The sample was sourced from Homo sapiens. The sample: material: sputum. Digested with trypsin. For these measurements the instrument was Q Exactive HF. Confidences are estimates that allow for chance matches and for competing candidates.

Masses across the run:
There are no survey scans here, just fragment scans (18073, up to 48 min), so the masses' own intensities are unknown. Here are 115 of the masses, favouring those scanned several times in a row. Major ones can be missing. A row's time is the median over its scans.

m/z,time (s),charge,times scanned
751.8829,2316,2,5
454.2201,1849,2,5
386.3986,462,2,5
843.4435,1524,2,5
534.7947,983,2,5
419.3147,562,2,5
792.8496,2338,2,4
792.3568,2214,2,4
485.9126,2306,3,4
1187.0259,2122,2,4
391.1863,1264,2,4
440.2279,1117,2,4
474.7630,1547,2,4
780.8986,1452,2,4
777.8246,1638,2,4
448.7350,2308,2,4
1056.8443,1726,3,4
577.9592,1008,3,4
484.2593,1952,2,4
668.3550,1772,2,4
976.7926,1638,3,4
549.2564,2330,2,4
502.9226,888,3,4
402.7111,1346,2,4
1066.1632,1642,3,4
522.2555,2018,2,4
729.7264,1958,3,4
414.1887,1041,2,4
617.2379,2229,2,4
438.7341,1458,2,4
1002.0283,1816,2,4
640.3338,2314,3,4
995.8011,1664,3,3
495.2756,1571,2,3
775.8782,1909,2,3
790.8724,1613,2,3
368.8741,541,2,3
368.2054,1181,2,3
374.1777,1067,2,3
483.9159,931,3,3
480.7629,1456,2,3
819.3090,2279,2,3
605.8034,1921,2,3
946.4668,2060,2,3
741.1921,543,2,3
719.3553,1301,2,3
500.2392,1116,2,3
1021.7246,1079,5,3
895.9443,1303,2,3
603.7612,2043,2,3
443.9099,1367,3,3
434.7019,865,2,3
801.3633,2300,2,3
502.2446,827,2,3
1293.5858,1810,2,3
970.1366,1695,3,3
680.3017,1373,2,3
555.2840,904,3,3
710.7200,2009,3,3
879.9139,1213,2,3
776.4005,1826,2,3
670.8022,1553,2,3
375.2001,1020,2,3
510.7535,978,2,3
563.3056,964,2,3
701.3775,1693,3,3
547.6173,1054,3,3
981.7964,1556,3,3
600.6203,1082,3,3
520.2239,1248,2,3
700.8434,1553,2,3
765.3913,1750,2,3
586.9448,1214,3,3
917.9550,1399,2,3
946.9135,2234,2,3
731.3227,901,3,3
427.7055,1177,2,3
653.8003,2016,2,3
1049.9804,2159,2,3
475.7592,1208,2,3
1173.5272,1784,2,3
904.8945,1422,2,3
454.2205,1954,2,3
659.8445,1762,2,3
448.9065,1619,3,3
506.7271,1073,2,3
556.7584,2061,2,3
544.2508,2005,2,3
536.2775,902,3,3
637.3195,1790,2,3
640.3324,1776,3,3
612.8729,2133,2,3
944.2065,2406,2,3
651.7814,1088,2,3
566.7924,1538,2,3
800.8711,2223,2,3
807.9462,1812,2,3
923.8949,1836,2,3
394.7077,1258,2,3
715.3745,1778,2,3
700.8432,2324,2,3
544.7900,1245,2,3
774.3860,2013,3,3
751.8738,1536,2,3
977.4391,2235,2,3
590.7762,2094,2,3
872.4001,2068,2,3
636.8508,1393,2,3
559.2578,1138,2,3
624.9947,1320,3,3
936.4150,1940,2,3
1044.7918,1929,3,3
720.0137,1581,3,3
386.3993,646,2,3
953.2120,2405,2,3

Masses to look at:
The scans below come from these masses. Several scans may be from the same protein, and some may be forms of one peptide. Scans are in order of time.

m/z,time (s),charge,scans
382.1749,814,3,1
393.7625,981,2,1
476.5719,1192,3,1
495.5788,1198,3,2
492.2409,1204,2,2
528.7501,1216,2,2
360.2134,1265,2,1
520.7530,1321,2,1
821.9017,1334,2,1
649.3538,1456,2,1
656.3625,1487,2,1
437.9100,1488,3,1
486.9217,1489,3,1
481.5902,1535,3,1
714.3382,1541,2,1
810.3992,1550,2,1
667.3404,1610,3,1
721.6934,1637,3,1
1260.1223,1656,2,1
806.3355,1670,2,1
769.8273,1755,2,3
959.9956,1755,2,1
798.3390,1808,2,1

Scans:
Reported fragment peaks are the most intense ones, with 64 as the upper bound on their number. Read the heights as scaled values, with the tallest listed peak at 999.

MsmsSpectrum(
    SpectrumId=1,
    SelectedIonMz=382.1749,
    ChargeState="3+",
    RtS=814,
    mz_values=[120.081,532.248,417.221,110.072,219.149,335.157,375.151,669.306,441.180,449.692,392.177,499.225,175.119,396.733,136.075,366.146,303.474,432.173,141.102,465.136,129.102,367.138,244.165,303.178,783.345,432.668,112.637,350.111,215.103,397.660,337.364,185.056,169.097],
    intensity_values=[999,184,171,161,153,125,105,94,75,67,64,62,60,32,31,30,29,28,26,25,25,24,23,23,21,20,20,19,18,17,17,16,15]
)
ID: FVDNHDNQR
Confidence: very high, 99%
Protein: Alpha-amylase 1A (AMY1A, P0DUB6) (or a close relative)
Peak labels: imm H 110.072, imm F 120.081, y1 175.119, VD internal 215.103, a2 219.149, y2 303.178, y5(2+) 335.157, DNH internal 367.138, y6(2+) 392.177, y3 417.221, y7-NH3(2+) 441.180, y7(2+) 449.692, y8(2+) 499.225, y4 532.248, y5 669.306, y6 783.345

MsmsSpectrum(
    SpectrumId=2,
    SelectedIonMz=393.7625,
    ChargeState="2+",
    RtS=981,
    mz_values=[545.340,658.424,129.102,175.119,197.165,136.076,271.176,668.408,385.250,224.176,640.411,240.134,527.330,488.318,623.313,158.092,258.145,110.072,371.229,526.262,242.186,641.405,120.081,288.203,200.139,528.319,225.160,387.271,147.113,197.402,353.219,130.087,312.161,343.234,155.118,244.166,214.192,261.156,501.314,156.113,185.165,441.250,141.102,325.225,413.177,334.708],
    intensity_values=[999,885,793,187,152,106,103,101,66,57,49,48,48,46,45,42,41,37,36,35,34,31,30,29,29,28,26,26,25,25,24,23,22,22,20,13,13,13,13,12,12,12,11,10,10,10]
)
ID: KLGTVIR
Confidence: very high, 99%
Protein: Alpha-amylase 1A (AMY1A, P0DUB6) (or a close relative)
Peak labels: y1-NH3 158.092, y1 175.119, a2 214.192, b2-H2O 224.176, b2-NH3 225.160, GTV-H2O internal 240.134, b2 242.186, GTV internal 258.145, y2-NH3 271.176, y2 288.203, LGTV internal 371.229, precursor-NH3(2+) 385.250, y3 387.271, y4 488.318, y5-H2O 527.330, y5-NH3 528.319, y5 545.340, y6-H2O 640.411, y6 658.424

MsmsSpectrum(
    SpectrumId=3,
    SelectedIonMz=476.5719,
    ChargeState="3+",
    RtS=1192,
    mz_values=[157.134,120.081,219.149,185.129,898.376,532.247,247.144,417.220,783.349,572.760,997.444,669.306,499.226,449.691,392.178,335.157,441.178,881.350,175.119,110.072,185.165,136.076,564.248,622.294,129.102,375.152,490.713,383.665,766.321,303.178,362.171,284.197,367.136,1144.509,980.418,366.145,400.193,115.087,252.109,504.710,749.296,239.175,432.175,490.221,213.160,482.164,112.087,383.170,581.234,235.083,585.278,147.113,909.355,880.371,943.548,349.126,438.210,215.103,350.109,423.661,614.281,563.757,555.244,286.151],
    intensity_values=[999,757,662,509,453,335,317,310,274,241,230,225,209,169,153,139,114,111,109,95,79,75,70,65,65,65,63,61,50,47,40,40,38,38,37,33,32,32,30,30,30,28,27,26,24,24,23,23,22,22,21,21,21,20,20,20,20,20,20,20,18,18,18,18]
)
Against scan 1, the neutral mass is about 283.19 Da heavier. The peaks in common include that scan's y3, y4, y5, y5(2+), y6, y6(2+), y7(2+) and y8(2+).
ID: ALVFVDNHDNQR
Confidence: very high, 99%
Protein: Alpha-amylase 1A (AMY1A, P0DUB6) (or a close relative)
Peak labels: imm H 110.072, imm R-NH3 112.087, imm F 120.081, a2 157.134, y1 175.119, b2 185.129, LV-CO internal 185.165, LV internal 213.160, VD internal 215.103, VF-CO internal 219.149, VF internal 247.144, NH internal 252.109, b3 284.197, y2-NH3 286.151, y2 303.178, y5(2+) 335.157, FVD internal 362.171, DNH internal 367.136, y6-H2O(2+) 383.170, y6-NH3(2+) 383.665, y6(2+) 392.178, y3-NH3 400.193, y3 417.220, y7-NH3(2+) 441.178, y7(2+) 449.691, DNHD internal 482.164, y8-H2O(2+) 490.221, y8-NH3(2+) 490.713, y8(2+) 499.226, y4 532.247, y9-H2O(2+) 563.757, y9-NH3(2+) 564.248, y9(2+) 572.760, y10(2+) 622.294, y5 669.306, y6-NH3 766.321, y6 783.349, y7-H2O 880.371, y7-NH3 881.350, y7 898.376, y8-NH3 980.418, y8 997.444, y9 1144.509

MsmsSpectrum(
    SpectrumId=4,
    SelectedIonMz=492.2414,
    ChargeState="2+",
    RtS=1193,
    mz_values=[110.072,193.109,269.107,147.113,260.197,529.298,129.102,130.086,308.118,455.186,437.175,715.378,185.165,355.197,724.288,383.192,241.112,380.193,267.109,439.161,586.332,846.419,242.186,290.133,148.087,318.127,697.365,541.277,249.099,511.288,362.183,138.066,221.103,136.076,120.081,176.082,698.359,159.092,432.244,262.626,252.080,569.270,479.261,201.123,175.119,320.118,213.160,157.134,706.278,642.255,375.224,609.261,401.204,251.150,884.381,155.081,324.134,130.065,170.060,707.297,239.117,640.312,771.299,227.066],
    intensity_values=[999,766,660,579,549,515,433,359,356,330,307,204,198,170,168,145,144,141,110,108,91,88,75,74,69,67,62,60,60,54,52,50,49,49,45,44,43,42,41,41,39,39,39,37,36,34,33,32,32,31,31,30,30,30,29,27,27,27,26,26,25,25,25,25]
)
ID: HMWPGDIK
Confidence: very high, 99%
Protein: Alpha-amylase 1A (AMY1A, P0DUB6) (or a close relative)
Peak labels: imm H 110.072, y1-H2O 129.102, y1-NH3 130.086, y1 147.113, PG internal 155.081, imm W 159.092, a2 241.112, y2-H2O 242.186, y2 260.197, b2 269.107, MW-CO internal 290.133, MW internal 318.127, y3 375.224, PGDI internal 383.192, y4 432.244, b3-H2O 437.175, b3 455.186, y5-H2O 511.288, y5 529.298, b5 609.261, y6-H2O 697.365, b6-H2O 706.278, y6 715.378, b6 724.288, y7 846.419

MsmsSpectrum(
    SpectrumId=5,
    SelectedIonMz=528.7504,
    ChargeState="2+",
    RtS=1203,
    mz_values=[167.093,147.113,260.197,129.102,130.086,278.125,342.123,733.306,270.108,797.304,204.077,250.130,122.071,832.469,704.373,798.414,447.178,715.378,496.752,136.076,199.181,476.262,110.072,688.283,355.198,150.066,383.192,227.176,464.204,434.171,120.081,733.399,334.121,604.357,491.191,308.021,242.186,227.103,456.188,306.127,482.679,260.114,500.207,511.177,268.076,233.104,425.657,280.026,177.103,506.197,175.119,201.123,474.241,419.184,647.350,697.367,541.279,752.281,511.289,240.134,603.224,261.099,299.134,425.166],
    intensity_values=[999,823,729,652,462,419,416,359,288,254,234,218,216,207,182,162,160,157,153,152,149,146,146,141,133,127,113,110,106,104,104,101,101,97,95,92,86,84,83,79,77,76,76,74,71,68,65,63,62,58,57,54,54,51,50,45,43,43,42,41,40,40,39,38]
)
ID: (+57.02)-HM(+15.99)WPGDIK
Confidence: very low, 25%
Close rivals: H(+57.02)M(+15.99)WPGDIK (very low, 10%); another sequence or form (moderate, 65%)
Protein: Alpha-amylase 1A (AMY1A, P0DUB6) (or a close relative), if the peptide is right
Peak labels for the first candidate: imm H 110.072, y1-H2O 129.102, y1-NH3 130.086, y1 147.113, a1 167.093, y2-H2O 242.186, y2 260.197, PGD internal 270.108, b2-CH4SO 278.125, b2 342.123, PGDI internal 383.192, WPGD internal 456.188, b3-CH4SO 464.204, precursor-CH4SO(2+) 496.752, a3 500.207, y5-H2O 511.289, y6-H2O 697.367, y6 715.378, b6-CH4SO 733.306, b6 797.304, y7-CH4SO 798.414

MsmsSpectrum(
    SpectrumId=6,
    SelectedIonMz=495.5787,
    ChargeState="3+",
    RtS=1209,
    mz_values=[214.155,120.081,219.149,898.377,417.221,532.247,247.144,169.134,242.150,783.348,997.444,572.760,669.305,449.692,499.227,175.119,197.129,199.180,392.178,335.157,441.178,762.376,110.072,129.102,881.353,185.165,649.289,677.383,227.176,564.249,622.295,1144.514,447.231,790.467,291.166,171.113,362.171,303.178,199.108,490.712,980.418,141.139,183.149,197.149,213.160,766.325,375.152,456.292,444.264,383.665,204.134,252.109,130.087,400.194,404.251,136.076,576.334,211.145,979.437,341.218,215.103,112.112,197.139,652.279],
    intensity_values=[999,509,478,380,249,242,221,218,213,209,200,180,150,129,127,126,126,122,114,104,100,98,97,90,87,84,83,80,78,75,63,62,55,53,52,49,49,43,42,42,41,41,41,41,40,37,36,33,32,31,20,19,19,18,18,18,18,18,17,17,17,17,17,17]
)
Against scan 3, this peptide measures about 57.02 Da heavier. Recurring here: scan 3's y6(2+), y7, y7(2+), y8, y8(2+), y9, y9(2+) and y10(2+). Shifted by that mass: scan 3's b2 to 242.150, b3 to 341.218.
ID: (+57.02)-ALVFVDNHDNQR
Confidence: moderate, 70%
Close rivals: another sequence or form (very low, 30%)
Protein: Alpha-amylase 1A (AMY1A, P0DUB6) (or a close relative), if the peptide is right
Peak labels: imm H 110.072, imm F 120.081, y1 175.119, LV-CO internal 185.165, LV internal 213.160, a2 214.155, VD internal 215.103, VF-CO internal 219.149, b2 242.150, VF internal 247.144, NH internal 252.109, y2 303.178, y5(2+) 335.157, b3 341.218, FVD internal 362.171, y6-NH3(2+) 383.665, y6(2+) 392.178, y3-NH3 400.194, y3 417.221, y7-NH3(2+) 441.178, y7(2+) 449.692, y8-NH3(2+) 490.712, y8(2+) 499.227, y4 532.247, y9-NH3(2+) 564.249, y9(2+) 572.760, y10(2+) 622.295, y5-NH3 652.279, y5 669.305, y6-NH3 766.325, y6 783.348, y7-NH3 881.353, y7 898.377, y8-H2O 979.437, y8-NH3 980.418, y8 997.444, y9 1144.514

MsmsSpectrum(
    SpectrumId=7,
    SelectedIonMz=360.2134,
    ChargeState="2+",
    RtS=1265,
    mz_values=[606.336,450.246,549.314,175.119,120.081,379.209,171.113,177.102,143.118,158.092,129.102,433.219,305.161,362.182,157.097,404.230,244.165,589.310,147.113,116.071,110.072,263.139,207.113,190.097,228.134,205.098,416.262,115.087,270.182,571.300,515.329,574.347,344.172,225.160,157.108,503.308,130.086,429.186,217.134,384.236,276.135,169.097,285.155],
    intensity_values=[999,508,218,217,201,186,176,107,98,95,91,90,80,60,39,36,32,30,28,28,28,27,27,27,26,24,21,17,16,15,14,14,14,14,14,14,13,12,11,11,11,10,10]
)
ID: IGVAGFR
Confidence: very high, 99%
Protein: Alpha-amylase 1A (AMY1A, P0DUB6) (or a close relative)
Peak labels: imm F 120.081, GV-CO internal 129.102, a2 143.118, GV internal 157.097, y1-H2O 157.108, y1-NH3 158.092, b2 171.113, y1 175.119, GF-CO internal 177.102, GF internal 205.098, GVA internal 228.134, b3 270.182, AGF internal 276.135, GVAG internal 285.155, y2-NH3 305.161, y3-NH3 362.182, y3 379.209, y4-NH3 433.219, y4 450.246, y5 549.314, y6-NH3 589.310, y6 606.336

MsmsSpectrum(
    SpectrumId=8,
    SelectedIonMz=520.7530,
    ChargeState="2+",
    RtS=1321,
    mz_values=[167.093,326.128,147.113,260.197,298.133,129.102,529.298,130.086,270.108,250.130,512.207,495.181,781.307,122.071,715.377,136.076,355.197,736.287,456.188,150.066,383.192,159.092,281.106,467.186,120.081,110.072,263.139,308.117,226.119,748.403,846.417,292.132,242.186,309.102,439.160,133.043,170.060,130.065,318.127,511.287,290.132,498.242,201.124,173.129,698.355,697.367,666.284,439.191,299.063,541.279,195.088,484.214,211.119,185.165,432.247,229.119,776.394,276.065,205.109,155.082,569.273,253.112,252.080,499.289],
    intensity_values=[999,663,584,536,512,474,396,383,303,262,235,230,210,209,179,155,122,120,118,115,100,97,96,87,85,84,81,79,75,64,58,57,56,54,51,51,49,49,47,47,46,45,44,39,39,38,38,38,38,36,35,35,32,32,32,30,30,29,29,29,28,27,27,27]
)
Relative to scan 4, the neutral mass is about 57.02 Da heavier. Shared peaks include that scan's y1, y2, y4, y5, y6 and y7. Moved by the same mass: that scan's b2 to 326.128, b3 to 512.207, b5 to 666.284, b6 to 781.307.
ID: (+57.02)-HMWPGDIK
Confidence: moderate, 70%
Close rivals: H(+57.02)MWPGDIK (very low, 20%)
Protein: Alpha-amylase 1A (AMY1A, P0DUB6) (or a close relative)
Peak labels for the first candidate: imm H 110.072, y1-H2O 129.102, y1-NH3 130.086, y1 147.113, PG internal 155.082, imm W 159.092, a1 167.093, b1 195.088, DI-CO internal 201.124, DI internal 229.119, y2-H2O 242.186, y2 260.197, PGD internal 270.108, MW-CO internal 290.132, a2 298.133, b2-H2O 308.117, MW internal 318.127, b2 326.128, PGDI internal 383.192, y4 432.247, WPGD internal 456.188, a3 484.214, y5-H2O 511.287, b3 512.207, y5 529.298, b5 666.284, y6-H2O 697.367, y6-NH3 698.355, y6 715.377, b6 781.307, y7 846.417

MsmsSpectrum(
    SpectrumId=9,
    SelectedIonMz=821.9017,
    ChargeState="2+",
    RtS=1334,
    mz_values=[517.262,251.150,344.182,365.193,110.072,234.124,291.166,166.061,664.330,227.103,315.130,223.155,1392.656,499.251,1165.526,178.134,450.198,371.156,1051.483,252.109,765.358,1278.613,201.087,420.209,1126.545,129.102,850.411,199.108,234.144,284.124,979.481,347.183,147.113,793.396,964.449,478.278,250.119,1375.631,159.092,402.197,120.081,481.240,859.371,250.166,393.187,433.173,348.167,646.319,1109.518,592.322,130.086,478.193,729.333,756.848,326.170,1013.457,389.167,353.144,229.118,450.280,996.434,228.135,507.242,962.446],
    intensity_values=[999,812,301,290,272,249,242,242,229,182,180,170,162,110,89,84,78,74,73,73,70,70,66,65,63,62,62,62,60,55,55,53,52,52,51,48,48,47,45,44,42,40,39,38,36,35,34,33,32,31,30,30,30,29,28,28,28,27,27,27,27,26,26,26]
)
ID: LHNLNSNWFPEGSK
Confidence: very high, 99%
Protein: Alpha-amylase 1A (AMY1A, P0DUB6)
Peak labels: imm H 110.072, imm F 120.081, y1-H2O 129.102, y1-NH3 130.086, y1 147.113, imm W 159.092, PE-CO internal 199.108, a2 223.155, PE internal 227.103, NL internal 228.135, y2 234.144, b2 251.150, HN internal 252.109, PEG internal 284.124, y3 291.166, b3-H2O 347.183, b3-NH3 348.167, b3 365.193, PEGS internal 371.156, y4-H2O 402.197, y4 420.209, a4 450.280, b4 478.278, b8-H2O(2+) 481.240, y5-H2O 499.251, y5 517.262, b5 592.322, y6-H2O 646.319, y6 664.330, y13-NH3(2+) 756.848, y13(2+) 765.358, b7 793.396, y7 850.411, b8-NH3 962.446, y8 964.449, b8 979.481, y9 1051.483, b9-NH3 1109.518, b9 1126.545, y10 1165.526, y11 1278.613, y12-NH3 1375.631, y12 1392.656

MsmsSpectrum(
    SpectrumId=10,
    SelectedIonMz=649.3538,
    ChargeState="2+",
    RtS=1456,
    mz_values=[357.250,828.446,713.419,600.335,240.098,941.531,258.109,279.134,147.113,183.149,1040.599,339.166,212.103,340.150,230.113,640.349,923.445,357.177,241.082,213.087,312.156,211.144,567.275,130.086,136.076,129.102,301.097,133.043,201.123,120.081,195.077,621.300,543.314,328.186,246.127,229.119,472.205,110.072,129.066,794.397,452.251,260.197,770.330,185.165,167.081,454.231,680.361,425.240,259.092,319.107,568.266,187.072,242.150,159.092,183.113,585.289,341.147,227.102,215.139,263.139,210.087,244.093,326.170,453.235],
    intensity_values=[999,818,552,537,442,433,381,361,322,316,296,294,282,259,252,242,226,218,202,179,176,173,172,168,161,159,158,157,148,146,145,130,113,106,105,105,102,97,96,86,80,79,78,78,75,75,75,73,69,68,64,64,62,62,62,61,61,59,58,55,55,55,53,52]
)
ID: QEVIDLGGEPIK
Confidence: very high, 99%
Protein: Alpha-amylase 1A (AMY1A, P0DUB6) (or a close relative)
Peak labels: y1-H2O 129.102, y1-NH3 130.086, y1 147.113, PI-CO internal 183.149, GE internal 187.072, EV-CO internal 201.123, PI internal 211.144, EP internal 227.102, EV internal 229.119, a2 230.113, b2-H2O 240.098, b2-NH3 241.082, GGE internal 244.093, b2 258.109, y2 260.197, VID internal 328.186, b3-H2O 339.166, b3-NH3 340.150, GGEP internal 341.147, b3 357.177, y3 357.250, b4-H2O 452.251, b4-NH3 453.235, y5 543.314, b5-H2O 567.275, b5-NH3 568.266, b5 585.289, y6 600.335, precursor-H2O(2+) 640.349, b6-H2O 680.361, y7 713.419, b8-H2O 794.397, y8 828.446, b9-H2O 923.445, y9 941.531, y10 1040.599

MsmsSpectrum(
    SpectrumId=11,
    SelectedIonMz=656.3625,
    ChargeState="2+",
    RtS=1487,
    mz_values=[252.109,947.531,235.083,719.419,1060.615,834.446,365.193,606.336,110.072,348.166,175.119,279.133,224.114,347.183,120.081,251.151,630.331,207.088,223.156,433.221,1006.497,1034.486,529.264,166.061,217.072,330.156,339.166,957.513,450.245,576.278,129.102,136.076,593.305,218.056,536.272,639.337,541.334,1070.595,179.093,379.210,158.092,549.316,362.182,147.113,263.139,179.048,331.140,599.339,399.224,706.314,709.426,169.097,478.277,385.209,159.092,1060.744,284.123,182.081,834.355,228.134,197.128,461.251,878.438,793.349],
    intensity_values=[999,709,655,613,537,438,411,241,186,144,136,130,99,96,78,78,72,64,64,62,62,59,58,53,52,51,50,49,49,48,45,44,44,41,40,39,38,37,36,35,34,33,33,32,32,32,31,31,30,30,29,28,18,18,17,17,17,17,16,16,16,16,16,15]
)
Compared with scan 7, the neutral mass is about 592.30 Da heavier. Shared peaks include that scan's y1, y3, y4, y5 and y6.
ID: NHLIDIGVAGFR
Confidence: very high, 99%
Protein: Alpha-amylase 1A (AMY1A, P0DUB6) (or a close relative)
Peak labels: imm H 110.072, imm F 120.081, y1-NH3 158.092, y1 175.119, HL-CO internal 223.156, a2 224.114, GVA internal 228.134, b2-NH3 235.083, HL internal 251.151, b2 252.109, b3-H2O 347.183, b3-NH3 348.166, y3-NH3 362.182, b3 365.193, y3 379.210, DIGV internal 385.209, IDIG internal 399.224, y4-NH3 433.221, y4 450.245, b4-NH3 461.251, b4 478.277, y5 549.316, b5-NH3 576.278, b5 593.305, y11(2+) 599.339, y6 606.336, y7 719.419, y8 834.446, y9 947.531, y10 1060.615

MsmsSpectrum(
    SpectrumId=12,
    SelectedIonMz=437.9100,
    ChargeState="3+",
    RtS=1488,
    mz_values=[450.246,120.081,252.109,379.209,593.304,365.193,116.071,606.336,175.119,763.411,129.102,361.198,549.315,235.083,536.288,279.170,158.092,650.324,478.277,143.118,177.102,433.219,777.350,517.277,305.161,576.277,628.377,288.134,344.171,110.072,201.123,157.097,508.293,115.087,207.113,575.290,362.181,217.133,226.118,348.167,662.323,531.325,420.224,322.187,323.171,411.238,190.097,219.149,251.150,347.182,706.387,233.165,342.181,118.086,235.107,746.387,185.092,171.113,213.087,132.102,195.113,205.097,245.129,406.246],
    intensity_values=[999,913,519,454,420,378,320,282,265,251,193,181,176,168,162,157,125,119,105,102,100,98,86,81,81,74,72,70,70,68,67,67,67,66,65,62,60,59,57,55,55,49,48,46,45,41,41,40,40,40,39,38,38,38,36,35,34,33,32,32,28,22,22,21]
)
The same neutral mass as scan 11, at another charge and at about the same time. Recurring here: scan 11's b3, b4, b5, y1, y3, y4, y5 and y6.
ID: NHLIDIGVAGFR
Confidence: very high, 99%
Protein: Alpha-amylase 1A (AMY1A, P0DUB6) (or a close relative)
Peak labels: imm H 110.072, imm F 120.081, GV-CO internal 129.102, IG-CO internal 143.118, GV internal 157.097, y1-NH3 158.092, IG internal 171.113, y1 175.119, GF-CO internal 177.102, GF internal 205.097, b2-NH3 235.083, HL internal 251.150, b2 252.109, y2-NH3 305.161, y2 322.187, b3-H2O 347.182, b3-NH3 348.167, y3-H2O 361.198, y3-NH3 362.181, b3 365.193, y3 379.209, y4-NH3 433.219, y4 450.246, b4 478.277, y5 549.315, b5-H2O 575.290, b5-NH3 576.277, b5 593.304, y6 606.336, b6 706.387, b7-NH3 746.387, b7 763.411

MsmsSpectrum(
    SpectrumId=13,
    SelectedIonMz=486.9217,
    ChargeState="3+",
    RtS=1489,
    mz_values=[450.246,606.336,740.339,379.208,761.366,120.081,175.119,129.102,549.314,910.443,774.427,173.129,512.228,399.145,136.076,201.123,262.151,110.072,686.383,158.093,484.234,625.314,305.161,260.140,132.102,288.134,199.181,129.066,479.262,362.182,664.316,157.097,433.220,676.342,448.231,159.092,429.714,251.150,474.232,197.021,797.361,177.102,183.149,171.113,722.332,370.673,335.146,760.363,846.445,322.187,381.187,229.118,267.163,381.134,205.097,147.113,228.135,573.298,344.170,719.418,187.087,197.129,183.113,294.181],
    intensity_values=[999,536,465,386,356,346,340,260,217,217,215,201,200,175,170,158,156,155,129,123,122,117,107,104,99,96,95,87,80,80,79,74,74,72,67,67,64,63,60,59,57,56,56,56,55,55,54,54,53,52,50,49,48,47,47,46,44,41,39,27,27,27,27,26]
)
Compared with scan 11, the neutral mass is about 147.03 Da heavier. The peaks in common include scan 11's y1, y3, y4, y5, y6 and y7. Shifted by that mass: scan 11's b2 to 399.145 (b3 here), b3 to 512.228 (b4 here), b4 to 625.314 (b5 here), b5 to 740.339 (b6 here).
ID: M(+15.99)NHLIDIGVAGFR
Confidence: high, 95%
Protein: Alpha-amylase 1A (AMY1A, P0DUB6) (or a close relative)
Peak labels: imm H 110.072, imm F 120.081, AG internal 129.066, GV-CO internal 129.102, GV internal 157.097, y1-NH3 158.093, IG internal 171.113, y1 175.119, GF-CO internal 177.102, ID-CO internal 201.123, GF internal 205.097, GVA internal 228.135, ID internal 229.118, HL internal 251.150, y2-NH3 305.161, y2 322.187, b3-CH4SO 335.146, y3-NH3 362.182, b6(2+) 370.673, y3 379.208, b3-H2O 381.134, b3 399.145, y4-NH3 433.220, b4-CH4SO 448.231, y4 450.246, HLID internal 479.262, a4 484.234, b4 512.228, y5 549.314, y6 606.336, b5 625.314, b6-CH4SO 676.342, y7 719.418, b6-H2O 722.332, b6 740.339, b8-CH4SO 846.445, b8 910.443

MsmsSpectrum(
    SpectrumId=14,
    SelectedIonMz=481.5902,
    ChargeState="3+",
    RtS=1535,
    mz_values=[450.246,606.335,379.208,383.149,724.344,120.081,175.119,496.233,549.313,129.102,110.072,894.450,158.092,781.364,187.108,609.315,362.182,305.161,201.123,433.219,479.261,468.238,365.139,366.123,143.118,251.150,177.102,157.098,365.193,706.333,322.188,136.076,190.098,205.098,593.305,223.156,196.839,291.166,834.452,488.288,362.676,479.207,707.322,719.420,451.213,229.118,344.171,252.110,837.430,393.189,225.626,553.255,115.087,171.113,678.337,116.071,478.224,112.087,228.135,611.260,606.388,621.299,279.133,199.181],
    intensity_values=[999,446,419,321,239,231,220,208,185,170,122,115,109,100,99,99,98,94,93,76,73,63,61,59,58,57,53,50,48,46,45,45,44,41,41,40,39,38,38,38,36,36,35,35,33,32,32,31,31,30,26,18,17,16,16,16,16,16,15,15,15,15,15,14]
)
Compared with scan 13, this peptide measures about 15.99 Da lighter. Shared peaks include scan 13's y1, y2, y3, y4, y5, y6 and y7. Shifted by that mass, divided by the ion's charge: scan 13's b3 to 383.149, b4 to 496.233, b5 to 609.315, b6 to 724.344, b6(2+) to 362.676.
ID: MNHLIDIGVAGFR
Confidence: very high, 99%
Protein: Alpha-amylase 1A (AMY1A, P0DUB6) (or a close relative)
Peak labels: imm H 110.072, imm R-NH3 112.087, imm F 120.081, GV-CO internal 129.102, IG-CO internal 143.118, GV internal 157.098, y1-NH3 158.092, IG internal 171.113, y1 175.119, GF-CO internal 177.102, ID-CO internal 201.123, GF internal 205.098, HL-CO internal 223.156, y4(2+) 225.626, GVA internal 228.135, ID internal 229.118, HL internal 251.150, NH internal 252.110, b5(2+) 305.161, y2 322.188, y3-NH3 362.182, b6(2+) 362.676, b3-H2O 365.139, NHL internal 365.193, b3-NH3 366.123, y3 379.208, b3 383.149, y4-NH3 433.219, y4 450.246, a4 468.238, b4-H2O 478.224, b4-NH3 479.207, HLID internal 479.261, b4 496.233, y5 549.313, y6 606.335, b5 609.315, b6-H2O 706.333, b6-NH3 707.322, y7 719.420, b6 724.344, y8 834.452, b7 837.430, b8 894.450

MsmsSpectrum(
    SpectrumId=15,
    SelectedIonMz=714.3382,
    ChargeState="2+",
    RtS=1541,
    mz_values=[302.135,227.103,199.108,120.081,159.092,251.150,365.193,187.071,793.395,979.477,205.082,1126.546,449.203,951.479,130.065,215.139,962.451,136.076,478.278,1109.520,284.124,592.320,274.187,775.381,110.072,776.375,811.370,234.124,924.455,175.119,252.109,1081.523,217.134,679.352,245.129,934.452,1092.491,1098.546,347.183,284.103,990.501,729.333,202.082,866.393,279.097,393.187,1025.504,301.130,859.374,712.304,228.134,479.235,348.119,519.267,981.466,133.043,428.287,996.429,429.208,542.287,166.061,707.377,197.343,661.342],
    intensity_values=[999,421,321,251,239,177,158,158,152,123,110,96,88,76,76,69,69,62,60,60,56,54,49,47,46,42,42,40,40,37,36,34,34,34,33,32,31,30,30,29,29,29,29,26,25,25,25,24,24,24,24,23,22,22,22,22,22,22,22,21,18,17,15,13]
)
Relative to scan 9, this peptide measures about 215.13 Da lighter. Recurring here: that scan's b2, b3, b4, b5, b7, b8 and b9. Moved by the same mass: that scan's y4 to 205.082 (y2 here), y5 to 302.135 (y3 here), y6 to 449.203 (y4 here).
ID: LHNLNSNWFPEG
Confidence: very high, 99%
Protein: Alpha-amylase 1A (AMY1A, P0DUB6)
Peak labels: imm H 110.072, imm F 120.081, imm W 159.092, y2-H2O 187.071, PE-CO internal 199.108, NS internal 202.082, y2 205.082, FP-CO internal 217.134, PE internal 227.103, NL internal 228.134, FP internal 245.129, b2 251.150, HN internal 252.109, y3-H2O 284.124, NW internal 301.130, y3 302.135, b3-H2O 347.183, b3 365.193, NLNS internal 429.208, y4 449.203, b4 478.278, HNLN internal 479.235, b5 592.320, b6-H2O 661.342, b6 679.352, b7-H2O 775.381, b7-NH3 776.375, b7 793.395, a8 951.479, b8-NH3 962.451, b8 979.477, a9 1098.546, b9-NH3 1109.520, b9 1126.546

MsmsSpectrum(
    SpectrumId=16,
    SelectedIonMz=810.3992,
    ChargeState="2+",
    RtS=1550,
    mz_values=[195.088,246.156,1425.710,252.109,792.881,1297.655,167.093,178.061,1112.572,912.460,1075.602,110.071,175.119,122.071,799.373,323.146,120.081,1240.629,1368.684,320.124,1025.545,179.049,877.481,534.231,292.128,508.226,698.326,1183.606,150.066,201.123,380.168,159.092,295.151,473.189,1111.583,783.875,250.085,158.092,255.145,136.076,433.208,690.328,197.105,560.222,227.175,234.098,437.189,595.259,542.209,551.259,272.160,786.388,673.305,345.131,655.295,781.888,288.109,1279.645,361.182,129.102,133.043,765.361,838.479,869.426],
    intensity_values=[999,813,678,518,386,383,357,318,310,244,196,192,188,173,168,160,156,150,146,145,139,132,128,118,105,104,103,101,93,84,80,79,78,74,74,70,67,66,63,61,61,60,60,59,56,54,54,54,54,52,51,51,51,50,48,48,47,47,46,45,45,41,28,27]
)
ID: GHGAGGASILTFW(+3.99)DAR
Confidence: high, 90%
Protein: Alpha-amylase 1A (AMY1A, P0DUB6) (or a close relative)
Peak labels: imm H 110.071, imm F 120.081, y1-NH3 158.092, imm W 159.092, a2 167.093, y1 175.119, b2 195.088, SI internal 201.123, IL internal 227.175, b3-H2O 234.098, y2 246.156, b3 252.109, ASI internal 272.160, a4 295.151, b4 323.146, y3 361.182, b5 380.168, b6 437.189, b7 508.226, y4-NH3 534.231, y4 551.259, b8 595.259, b9-H2O 690.328, y5 698.326, y15(2+) 781.888, y6 799.373, y7 912.460, y8 1025.545, y9 1112.572, y10 1183.606, y11 1240.629, y12-H2O 1279.645, y12 1297.655, y13 1368.684, y14 1425.710

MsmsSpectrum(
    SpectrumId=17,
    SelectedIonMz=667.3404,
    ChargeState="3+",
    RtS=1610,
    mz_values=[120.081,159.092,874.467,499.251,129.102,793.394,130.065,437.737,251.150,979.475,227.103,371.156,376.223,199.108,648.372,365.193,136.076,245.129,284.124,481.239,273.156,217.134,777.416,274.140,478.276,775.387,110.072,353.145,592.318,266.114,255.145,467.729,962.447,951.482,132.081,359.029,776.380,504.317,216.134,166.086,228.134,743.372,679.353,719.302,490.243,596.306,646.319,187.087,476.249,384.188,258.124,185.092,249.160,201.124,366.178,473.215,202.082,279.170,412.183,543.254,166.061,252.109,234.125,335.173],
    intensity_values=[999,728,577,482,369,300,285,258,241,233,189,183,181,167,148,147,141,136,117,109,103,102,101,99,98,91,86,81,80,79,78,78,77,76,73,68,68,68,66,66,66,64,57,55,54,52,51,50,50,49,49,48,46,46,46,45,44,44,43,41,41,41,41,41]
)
Relative to scan 9, this peptide measures about 357.21 Da heavier. Recurring here: scan 9's b2, b3, b4, b5, b7 and b8. Moved by the same mass: that scan's y1 to 504.317 (y4 here), y3 to 648.372 (y6 here), y4 to 777.416 (y7 here), y5 to 874.467 (y8 here).
ID: LHNLNSNWFPEGSKPFI
Confidence: very high, 99%
Protein: Alpha-amylase 1A (AMY1A, P0DUB6)
Peak labels: imm H 110.072, imm F 120.081, imm W 159.092, PE-CO internal 199.108, NS internal 202.082, SK internal 216.134, FP-CO internal 217.134, PE internal 227.103, NL internal 228.134, FP internal 245.129, b2 251.150, HN internal 252.109, GSK-H2O internal 255.145, PEG-H2O internal 266.114, GSK internal 273.156, y2 279.170, PEG internal 284.124, b3 365.193, PEGS internal 371.156, y3 376.223, y8(2+) 437.737, b4 478.276, b8-H2O(2+) 481.239, b8(2+) 490.243, PEGSK internal 499.251, y4 504.317, b5 592.318, PEGSKP internal 596.306, y6 648.372, b6 679.353, b7-H2O 775.387, y7 777.416, b7 793.394, y8 874.467, a8 951.482, b8-NH3 962.447, b8 979.475

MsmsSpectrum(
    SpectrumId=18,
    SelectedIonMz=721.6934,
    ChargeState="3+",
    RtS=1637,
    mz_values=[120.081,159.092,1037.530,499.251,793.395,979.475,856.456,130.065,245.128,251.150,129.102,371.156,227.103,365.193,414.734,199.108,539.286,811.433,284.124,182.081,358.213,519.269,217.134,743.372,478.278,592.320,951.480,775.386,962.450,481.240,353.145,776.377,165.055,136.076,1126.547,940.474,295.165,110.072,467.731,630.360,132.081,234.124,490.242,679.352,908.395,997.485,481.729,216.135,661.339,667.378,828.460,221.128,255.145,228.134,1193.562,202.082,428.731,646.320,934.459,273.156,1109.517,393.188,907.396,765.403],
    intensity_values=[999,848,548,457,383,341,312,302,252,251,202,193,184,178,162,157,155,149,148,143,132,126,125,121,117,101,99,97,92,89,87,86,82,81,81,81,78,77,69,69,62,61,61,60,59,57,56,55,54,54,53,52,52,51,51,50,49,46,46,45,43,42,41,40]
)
Compared with scan 17, the neutral mass is about 163.06 Da heavier. Shared peaks include scan 17's b2, b3, b4, b5, b6, b7, b8 and b8(2+). Moved by the same mass: that scan's y3 to 539.286 (y4 here), y4 to 667.378 (y5 here), y6 to 811.433 (y7 here), y7 to 940.474 (y8 here), y8 to 1037.530 (y9 here).
ID: LHNLNSNWFPEGSKPFIY
Confidence: very high, 99%
Protein: Alpha-amylase 1A (AMY1A, P0DUB6)
Peak labels: imm H 110.072, imm F 120.081, imm Y 136.076, imm W 159.092, y1 182.081, PE-CO internal 199.108, NS internal 202.082, SK internal 216.135, FP-CO internal 217.134, PE internal 227.103, NL internal 228.134, FP internal 245.128, b2 251.150, GSK-H2O internal 255.145, GSK internal 273.156, PEG internal 284.124, y2 295.165, PFI internal 358.213, b3 365.193, PEGS internal 371.156, b4 478.278, b8-H2O(2+) 481.240, b8-NH3(2+) 481.729, b8(2+) 490.242, PEGSK internal 499.251, y9(2+) 519.269, y4 539.286, b5 592.320, b6-H2O 661.339, y5 667.378, b6 679.352, a7 765.403, b7-H2O 775.386, b7 793.395, y7 811.433, y8 940.474, a8 951.480, b8-NH3 962.450, b8 979.475, y9 1037.530, b9-NH3 1109.517, b9 1126.547

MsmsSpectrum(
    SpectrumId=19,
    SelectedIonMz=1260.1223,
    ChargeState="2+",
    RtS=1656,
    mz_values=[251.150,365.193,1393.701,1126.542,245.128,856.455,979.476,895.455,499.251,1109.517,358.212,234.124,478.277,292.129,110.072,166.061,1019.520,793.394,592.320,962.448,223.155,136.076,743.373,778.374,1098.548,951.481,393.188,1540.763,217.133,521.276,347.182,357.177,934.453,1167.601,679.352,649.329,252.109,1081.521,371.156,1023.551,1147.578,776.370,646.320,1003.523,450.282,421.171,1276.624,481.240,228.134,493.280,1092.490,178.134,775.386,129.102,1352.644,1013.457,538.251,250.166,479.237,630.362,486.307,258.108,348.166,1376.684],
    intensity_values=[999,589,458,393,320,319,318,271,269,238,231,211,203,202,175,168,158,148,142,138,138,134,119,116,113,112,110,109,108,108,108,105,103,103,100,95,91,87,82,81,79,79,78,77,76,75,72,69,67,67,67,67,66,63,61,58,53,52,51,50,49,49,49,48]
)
Compared with scan 18, this peptide measures about 356.17 Da heavier. Shared peaks include that scan's b2, b3, b4, b5, b6, b7, b8 and b9. Shifted by that mass: scan 18's y1 to 538.251 (y4 here), y4 to 895.455 (y7 here), y5 to 1023.551 (y8 here), y7 to 1167.601 (y10 here), y9 to 1393.701 (y12 here).
ID: LHNLNSNWFPEGSKPFIYQEV
Confidence: very high, 99%
Protein: Alpha-amylase 1A (AMY1A, P0DUB6)
Peak labels: imm H 110.072, imm Y 136.076, FP-CO internal 217.133, a2 223.155, NL internal 228.134, FP internal 245.128, b2 251.150, HN internal 252.109, QE internal 258.108, YQ internal 292.129, b3-H2O 347.182, b3-NH3 348.166, y3-H2O 357.177, PFI internal 358.212, b3 365.193, PEGS internal 371.156, YQE internal 421.171, a4 450.282, b4 478.277, HNLN internal 479.237, KPFI internal 486.307, PEGSK internal 499.251, PFIY internal 521.276, y4 538.251, b5 592.320, b6 679.352, b7-H2O 775.386, b7-NH3 776.370, PFIYQE internal 778.374, b7 793.394, y7 895.455, a8 951.481, b8-NH3 962.448, b8 979.476, y8 1023.551, a9 1098.548, b9-NH3 1109.517, b9 1126.542, y10 1167.601, b11 1352.644, y12-NH3 1376.684, y12 1393.701, y13 1540.763

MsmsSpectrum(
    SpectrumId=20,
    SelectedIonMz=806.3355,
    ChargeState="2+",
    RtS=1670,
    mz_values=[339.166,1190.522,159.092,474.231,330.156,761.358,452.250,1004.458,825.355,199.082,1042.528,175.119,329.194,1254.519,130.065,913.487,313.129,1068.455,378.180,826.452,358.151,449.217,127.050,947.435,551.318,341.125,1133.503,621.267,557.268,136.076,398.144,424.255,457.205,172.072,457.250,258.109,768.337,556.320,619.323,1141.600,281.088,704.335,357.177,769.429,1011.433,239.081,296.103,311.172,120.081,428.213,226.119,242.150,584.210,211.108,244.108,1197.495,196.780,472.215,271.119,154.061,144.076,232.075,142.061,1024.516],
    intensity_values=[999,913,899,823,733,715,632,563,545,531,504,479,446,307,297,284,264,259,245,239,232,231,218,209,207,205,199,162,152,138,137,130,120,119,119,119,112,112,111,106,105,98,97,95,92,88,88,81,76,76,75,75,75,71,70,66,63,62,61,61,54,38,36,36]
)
ID: (+57.02)-NWGEGWGFM(+15.99)PSDR
Confidence: moderate, 65%
Close rivals: another sequence or form (very low, 35%)
Protein: Alpha-amylase 1A (AMY1A, P0DUB6) (or a close relative), if the peptide is right
Peak labels: imm F 120.081, a1 144.076, imm W 159.092, b1 172.072, y1 175.119, a2 330.156, b2-NH3 341.125, b2 358.151, b3-NH3 398.144, y4-NH3 457.205, y4 474.231, y5-CH4SO 557.268, b5-NH3 584.210, y5 621.267, y6-CH4SO 704.335, y7-CH4SO 761.358, y6 768.337, y7 825.355, y8-CH4SO 947.435, y9-CH4SO 1004.458, y8 1011.433, y9 1068.455, y10-CH4SO 1133.503, y11-CH4SO 1190.522, y10 1197.495, y11 1254.519

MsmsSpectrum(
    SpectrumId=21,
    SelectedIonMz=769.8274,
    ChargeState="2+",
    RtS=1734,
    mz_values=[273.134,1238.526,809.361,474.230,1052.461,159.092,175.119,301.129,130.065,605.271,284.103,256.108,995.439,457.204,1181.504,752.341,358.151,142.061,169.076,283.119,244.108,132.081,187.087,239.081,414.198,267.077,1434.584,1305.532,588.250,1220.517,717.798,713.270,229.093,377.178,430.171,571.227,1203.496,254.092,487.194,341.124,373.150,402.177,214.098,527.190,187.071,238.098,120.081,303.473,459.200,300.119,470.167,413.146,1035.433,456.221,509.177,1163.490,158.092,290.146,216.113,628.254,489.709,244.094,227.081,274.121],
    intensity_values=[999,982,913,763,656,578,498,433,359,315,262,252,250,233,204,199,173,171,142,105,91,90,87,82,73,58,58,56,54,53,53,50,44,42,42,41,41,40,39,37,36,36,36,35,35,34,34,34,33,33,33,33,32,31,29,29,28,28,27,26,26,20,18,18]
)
ID: NWGEGWGFMPSDR
Confidence: very high, 99%
Protein: Alpha-amylase 1A (AMY1A, P0DUB6) (or a close relative)
Peak labels: imm F 120.081, y1-NH3 158.092, imm W 159.092, y1 175.119, GE internal 187.071, WG-CO internal 216.113, GEG internal 244.094, WG internal 244.108, a2 273.134, b2-H2O 283.119, b2-NH3 284.103, y2 290.146, PSD internal 300.119, b2 301.129, b3-NH3 341.124, b3 358.151, WGE internal 373.150, y3 377.178, WGEG internal 430.171, y4-H2O 456.221, y4-NH3 457.204, a4 459.200, b4-NH3 470.167, y4 474.230, b4 487.194, y8-NH3(2+) 489.709, b5-NH3 527.190, y5-NH3 588.250, y5 605.271, b6-NH3 713.270, y6 752.341, y7 809.361, y8 995.439, y9-NH3 1035.433, y9 1052.461, y10-H2O 1163.490, y10 1181.504, y11-H2O 1220.517, y11 1238.526

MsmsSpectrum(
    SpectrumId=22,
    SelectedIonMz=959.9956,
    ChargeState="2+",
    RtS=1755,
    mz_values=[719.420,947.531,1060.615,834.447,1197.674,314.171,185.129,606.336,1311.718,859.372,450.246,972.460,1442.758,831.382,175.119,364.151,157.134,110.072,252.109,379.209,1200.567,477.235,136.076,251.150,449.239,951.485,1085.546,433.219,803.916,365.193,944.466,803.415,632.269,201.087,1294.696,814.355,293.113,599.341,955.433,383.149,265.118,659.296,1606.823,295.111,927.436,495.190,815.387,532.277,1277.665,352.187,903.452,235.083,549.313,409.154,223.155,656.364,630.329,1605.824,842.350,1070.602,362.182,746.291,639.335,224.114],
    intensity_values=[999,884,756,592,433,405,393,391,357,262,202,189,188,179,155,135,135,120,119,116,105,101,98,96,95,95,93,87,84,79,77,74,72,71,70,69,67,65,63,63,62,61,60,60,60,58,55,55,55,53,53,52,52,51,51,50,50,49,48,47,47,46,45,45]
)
Compared with scan 14, this peptide measures about 476.23 Da heavier. The peaks in common include that scan's y1, y3, y4, y5, y6, y7 and y8. Moved by the same mass: that scan's b3 to 859.372 (b7 here), b4 to 972.460 (b8 here), b5 to 1085.546 (b9 here), b6 to 1200.567 (b10 here).
ID: IAEYMNHLIDIGVAGFR
Confidence: very high, 99%
Protein: Alpha-amylase 1A (AMY1A, P0DUB6) (or a close relative)
Peak labels: imm H 110.072, imm Y 136.076, a2 157.134, y1 175.119, b2 185.129, AE internal 201.087, HL-CO internal 223.155, NH-CO internal 224.114, HL internal 251.150, NH internal 252.109, EY-CO internal 265.118, EY internal 293.113, YM internal 295.111, b3 314.171, y3-NH3 362.182, AEY internal 364.151, NHL internal 365.193, y3 379.209, MNH internal 383.149, YMN internal 409.154, y4-NH3 433.219, a4 449.239, y4 450.246, b4 477.235, AEYM internal 495.190, y5 549.313, y11(2+) 599.341, y6 606.336, y12(2+) 656.364, y7 719.420, y14(2+) 803.415, y14(2+) 13C 803.916, a7 831.382, y8 834.447, b7-NH3 842.350, b7 859.372, y16(2+) 903.452, a8 944.466, y9 947.531, precursor-NH3(2+) 951.485, b8-NH3 955.433, b8 972.460, y10 1060.615, b9 1085.546, y11 1197.674, b10 1200.567, y12-NH3 1294.696, y12 1311.718, y13 1442.758, y14 1605.824, y14 13C 1606.823

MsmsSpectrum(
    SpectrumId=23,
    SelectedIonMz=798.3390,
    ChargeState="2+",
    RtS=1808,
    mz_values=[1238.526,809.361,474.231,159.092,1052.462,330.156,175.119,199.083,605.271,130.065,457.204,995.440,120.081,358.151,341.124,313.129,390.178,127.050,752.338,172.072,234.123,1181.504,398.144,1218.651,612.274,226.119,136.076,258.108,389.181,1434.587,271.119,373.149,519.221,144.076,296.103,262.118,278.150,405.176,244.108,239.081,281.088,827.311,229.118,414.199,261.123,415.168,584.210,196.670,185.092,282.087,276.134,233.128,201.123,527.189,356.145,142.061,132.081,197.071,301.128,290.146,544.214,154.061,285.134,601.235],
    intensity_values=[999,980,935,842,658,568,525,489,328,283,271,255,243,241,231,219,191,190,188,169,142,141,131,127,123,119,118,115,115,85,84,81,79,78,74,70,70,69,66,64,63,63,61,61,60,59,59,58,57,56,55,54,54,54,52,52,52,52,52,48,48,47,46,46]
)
ID: (+57.02)-NWGEGWGFMPSDR
Confidence: low, 50%
Close rivals: another sequence or form (low, 50%)
Protein: Alpha-amylase 1A (AMY1A, P0DUB6) (or a close relative), if the peptide is right
Peak labels: imm F 120.081, a1 144.076, imm W 159.092, b1 172.072, y1 175.119, PS internal 185.092, WG internal 244.108, y2 290.146, GWG internal 301.128, a2 330.156, b2-NH3 341.124, b2 358.151, WGE internal 373.149, b3-NH3 398.144, b3 415.168, y4-NH3 457.204, y4 474.231, b4-NH3 527.189, b4 544.214, b5-NH3 584.210, b5 601.235, y5 605.271, y6 752.338, y7 809.361, b7-NH3 827.311, y8 995.440, y9 1052.462, y10 1181.504, y11 1238.526

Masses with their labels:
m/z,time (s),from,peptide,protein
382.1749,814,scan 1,FVDNHDNQR,AMY1A (or a close relative)
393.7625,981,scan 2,KLGTVIR,AMY1A (or a close relative)
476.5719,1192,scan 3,ALVFVDNHDNQR,AMY1A (or a close relative)
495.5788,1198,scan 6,(+57.02)-ALVFVDNHDNQR (uncertain),"AMY1A (or a close relative), if the peptide is right"
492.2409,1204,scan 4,HMWPGDIK,AMY1A (or a close relative)
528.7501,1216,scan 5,(+57.02)-HM(+15.99)WPGDIK (only a guess),"AMY1A (or a close relative), if the peptide is right"
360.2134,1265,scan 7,IGVAGFR,AMY1A (or a close relative)
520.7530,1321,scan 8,(+57.02)-HMWPGDIK (site uncertain),AMY1A (or a close relative)
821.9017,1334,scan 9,LHNLNSNWFPEGSK,AMY1A
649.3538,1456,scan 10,QEVIDLGGEPIK,AMY1A (or a close relative)
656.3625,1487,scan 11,NHLIDIGVAGFR,AMY1A (or a close relative)
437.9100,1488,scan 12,NHLIDIGVAGFR,AMY1A (or a close relative)
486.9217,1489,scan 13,M(+15.99)NHLIDIGVAGFR,AMY1A (or a close relative)
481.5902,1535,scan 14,MNHLIDIGVAGFR,AMY1A (or a close relative)
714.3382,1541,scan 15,LHNLNSNWFPEG,AMY1A
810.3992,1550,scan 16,GHGAGGASILTFW(+3.99)DAR,AMY1A (or a close relative)
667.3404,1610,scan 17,LHNLNSNWFPEGSKPFI,AMY1A
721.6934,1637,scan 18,LHNLNSNWFPEGSKPFIY,AMY1A
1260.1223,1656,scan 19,LHNLNSNWFPEGSKPFIYQEV,AMY1A
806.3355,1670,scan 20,(+57.02)-NWGEGWGFM(+15.99)PSDR (uncertain),"AMY1A (or a close relative), if the peptide is right"
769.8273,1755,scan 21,NWGEGWGFMPSDR,AMY1A (or a close relative)
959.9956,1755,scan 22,IAEYMNHLIDIGVAGFR,AMY1A (or a close relative)
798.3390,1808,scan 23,(+57.02)-NWGEGWGFMPSDR (only a guess),"AMY1A (or a close relative), if the peptide is right"

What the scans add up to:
- Scans 1, 2, 3, 4, 7, 8, 9, 10, 11, 12, 13, 14, 15, 16, 17, 18, 19, 21 and 22: 16 peptides of Alpha-amylase 1A (AMY1A, P0DUB6). These scans cover residues 194-210, 216-223, 229-258, 276-282 and 294-334 of its 511 residues. 11 of the peptides could also come from a close relative. Scans 5, 6, 20 and 23 may belong here too.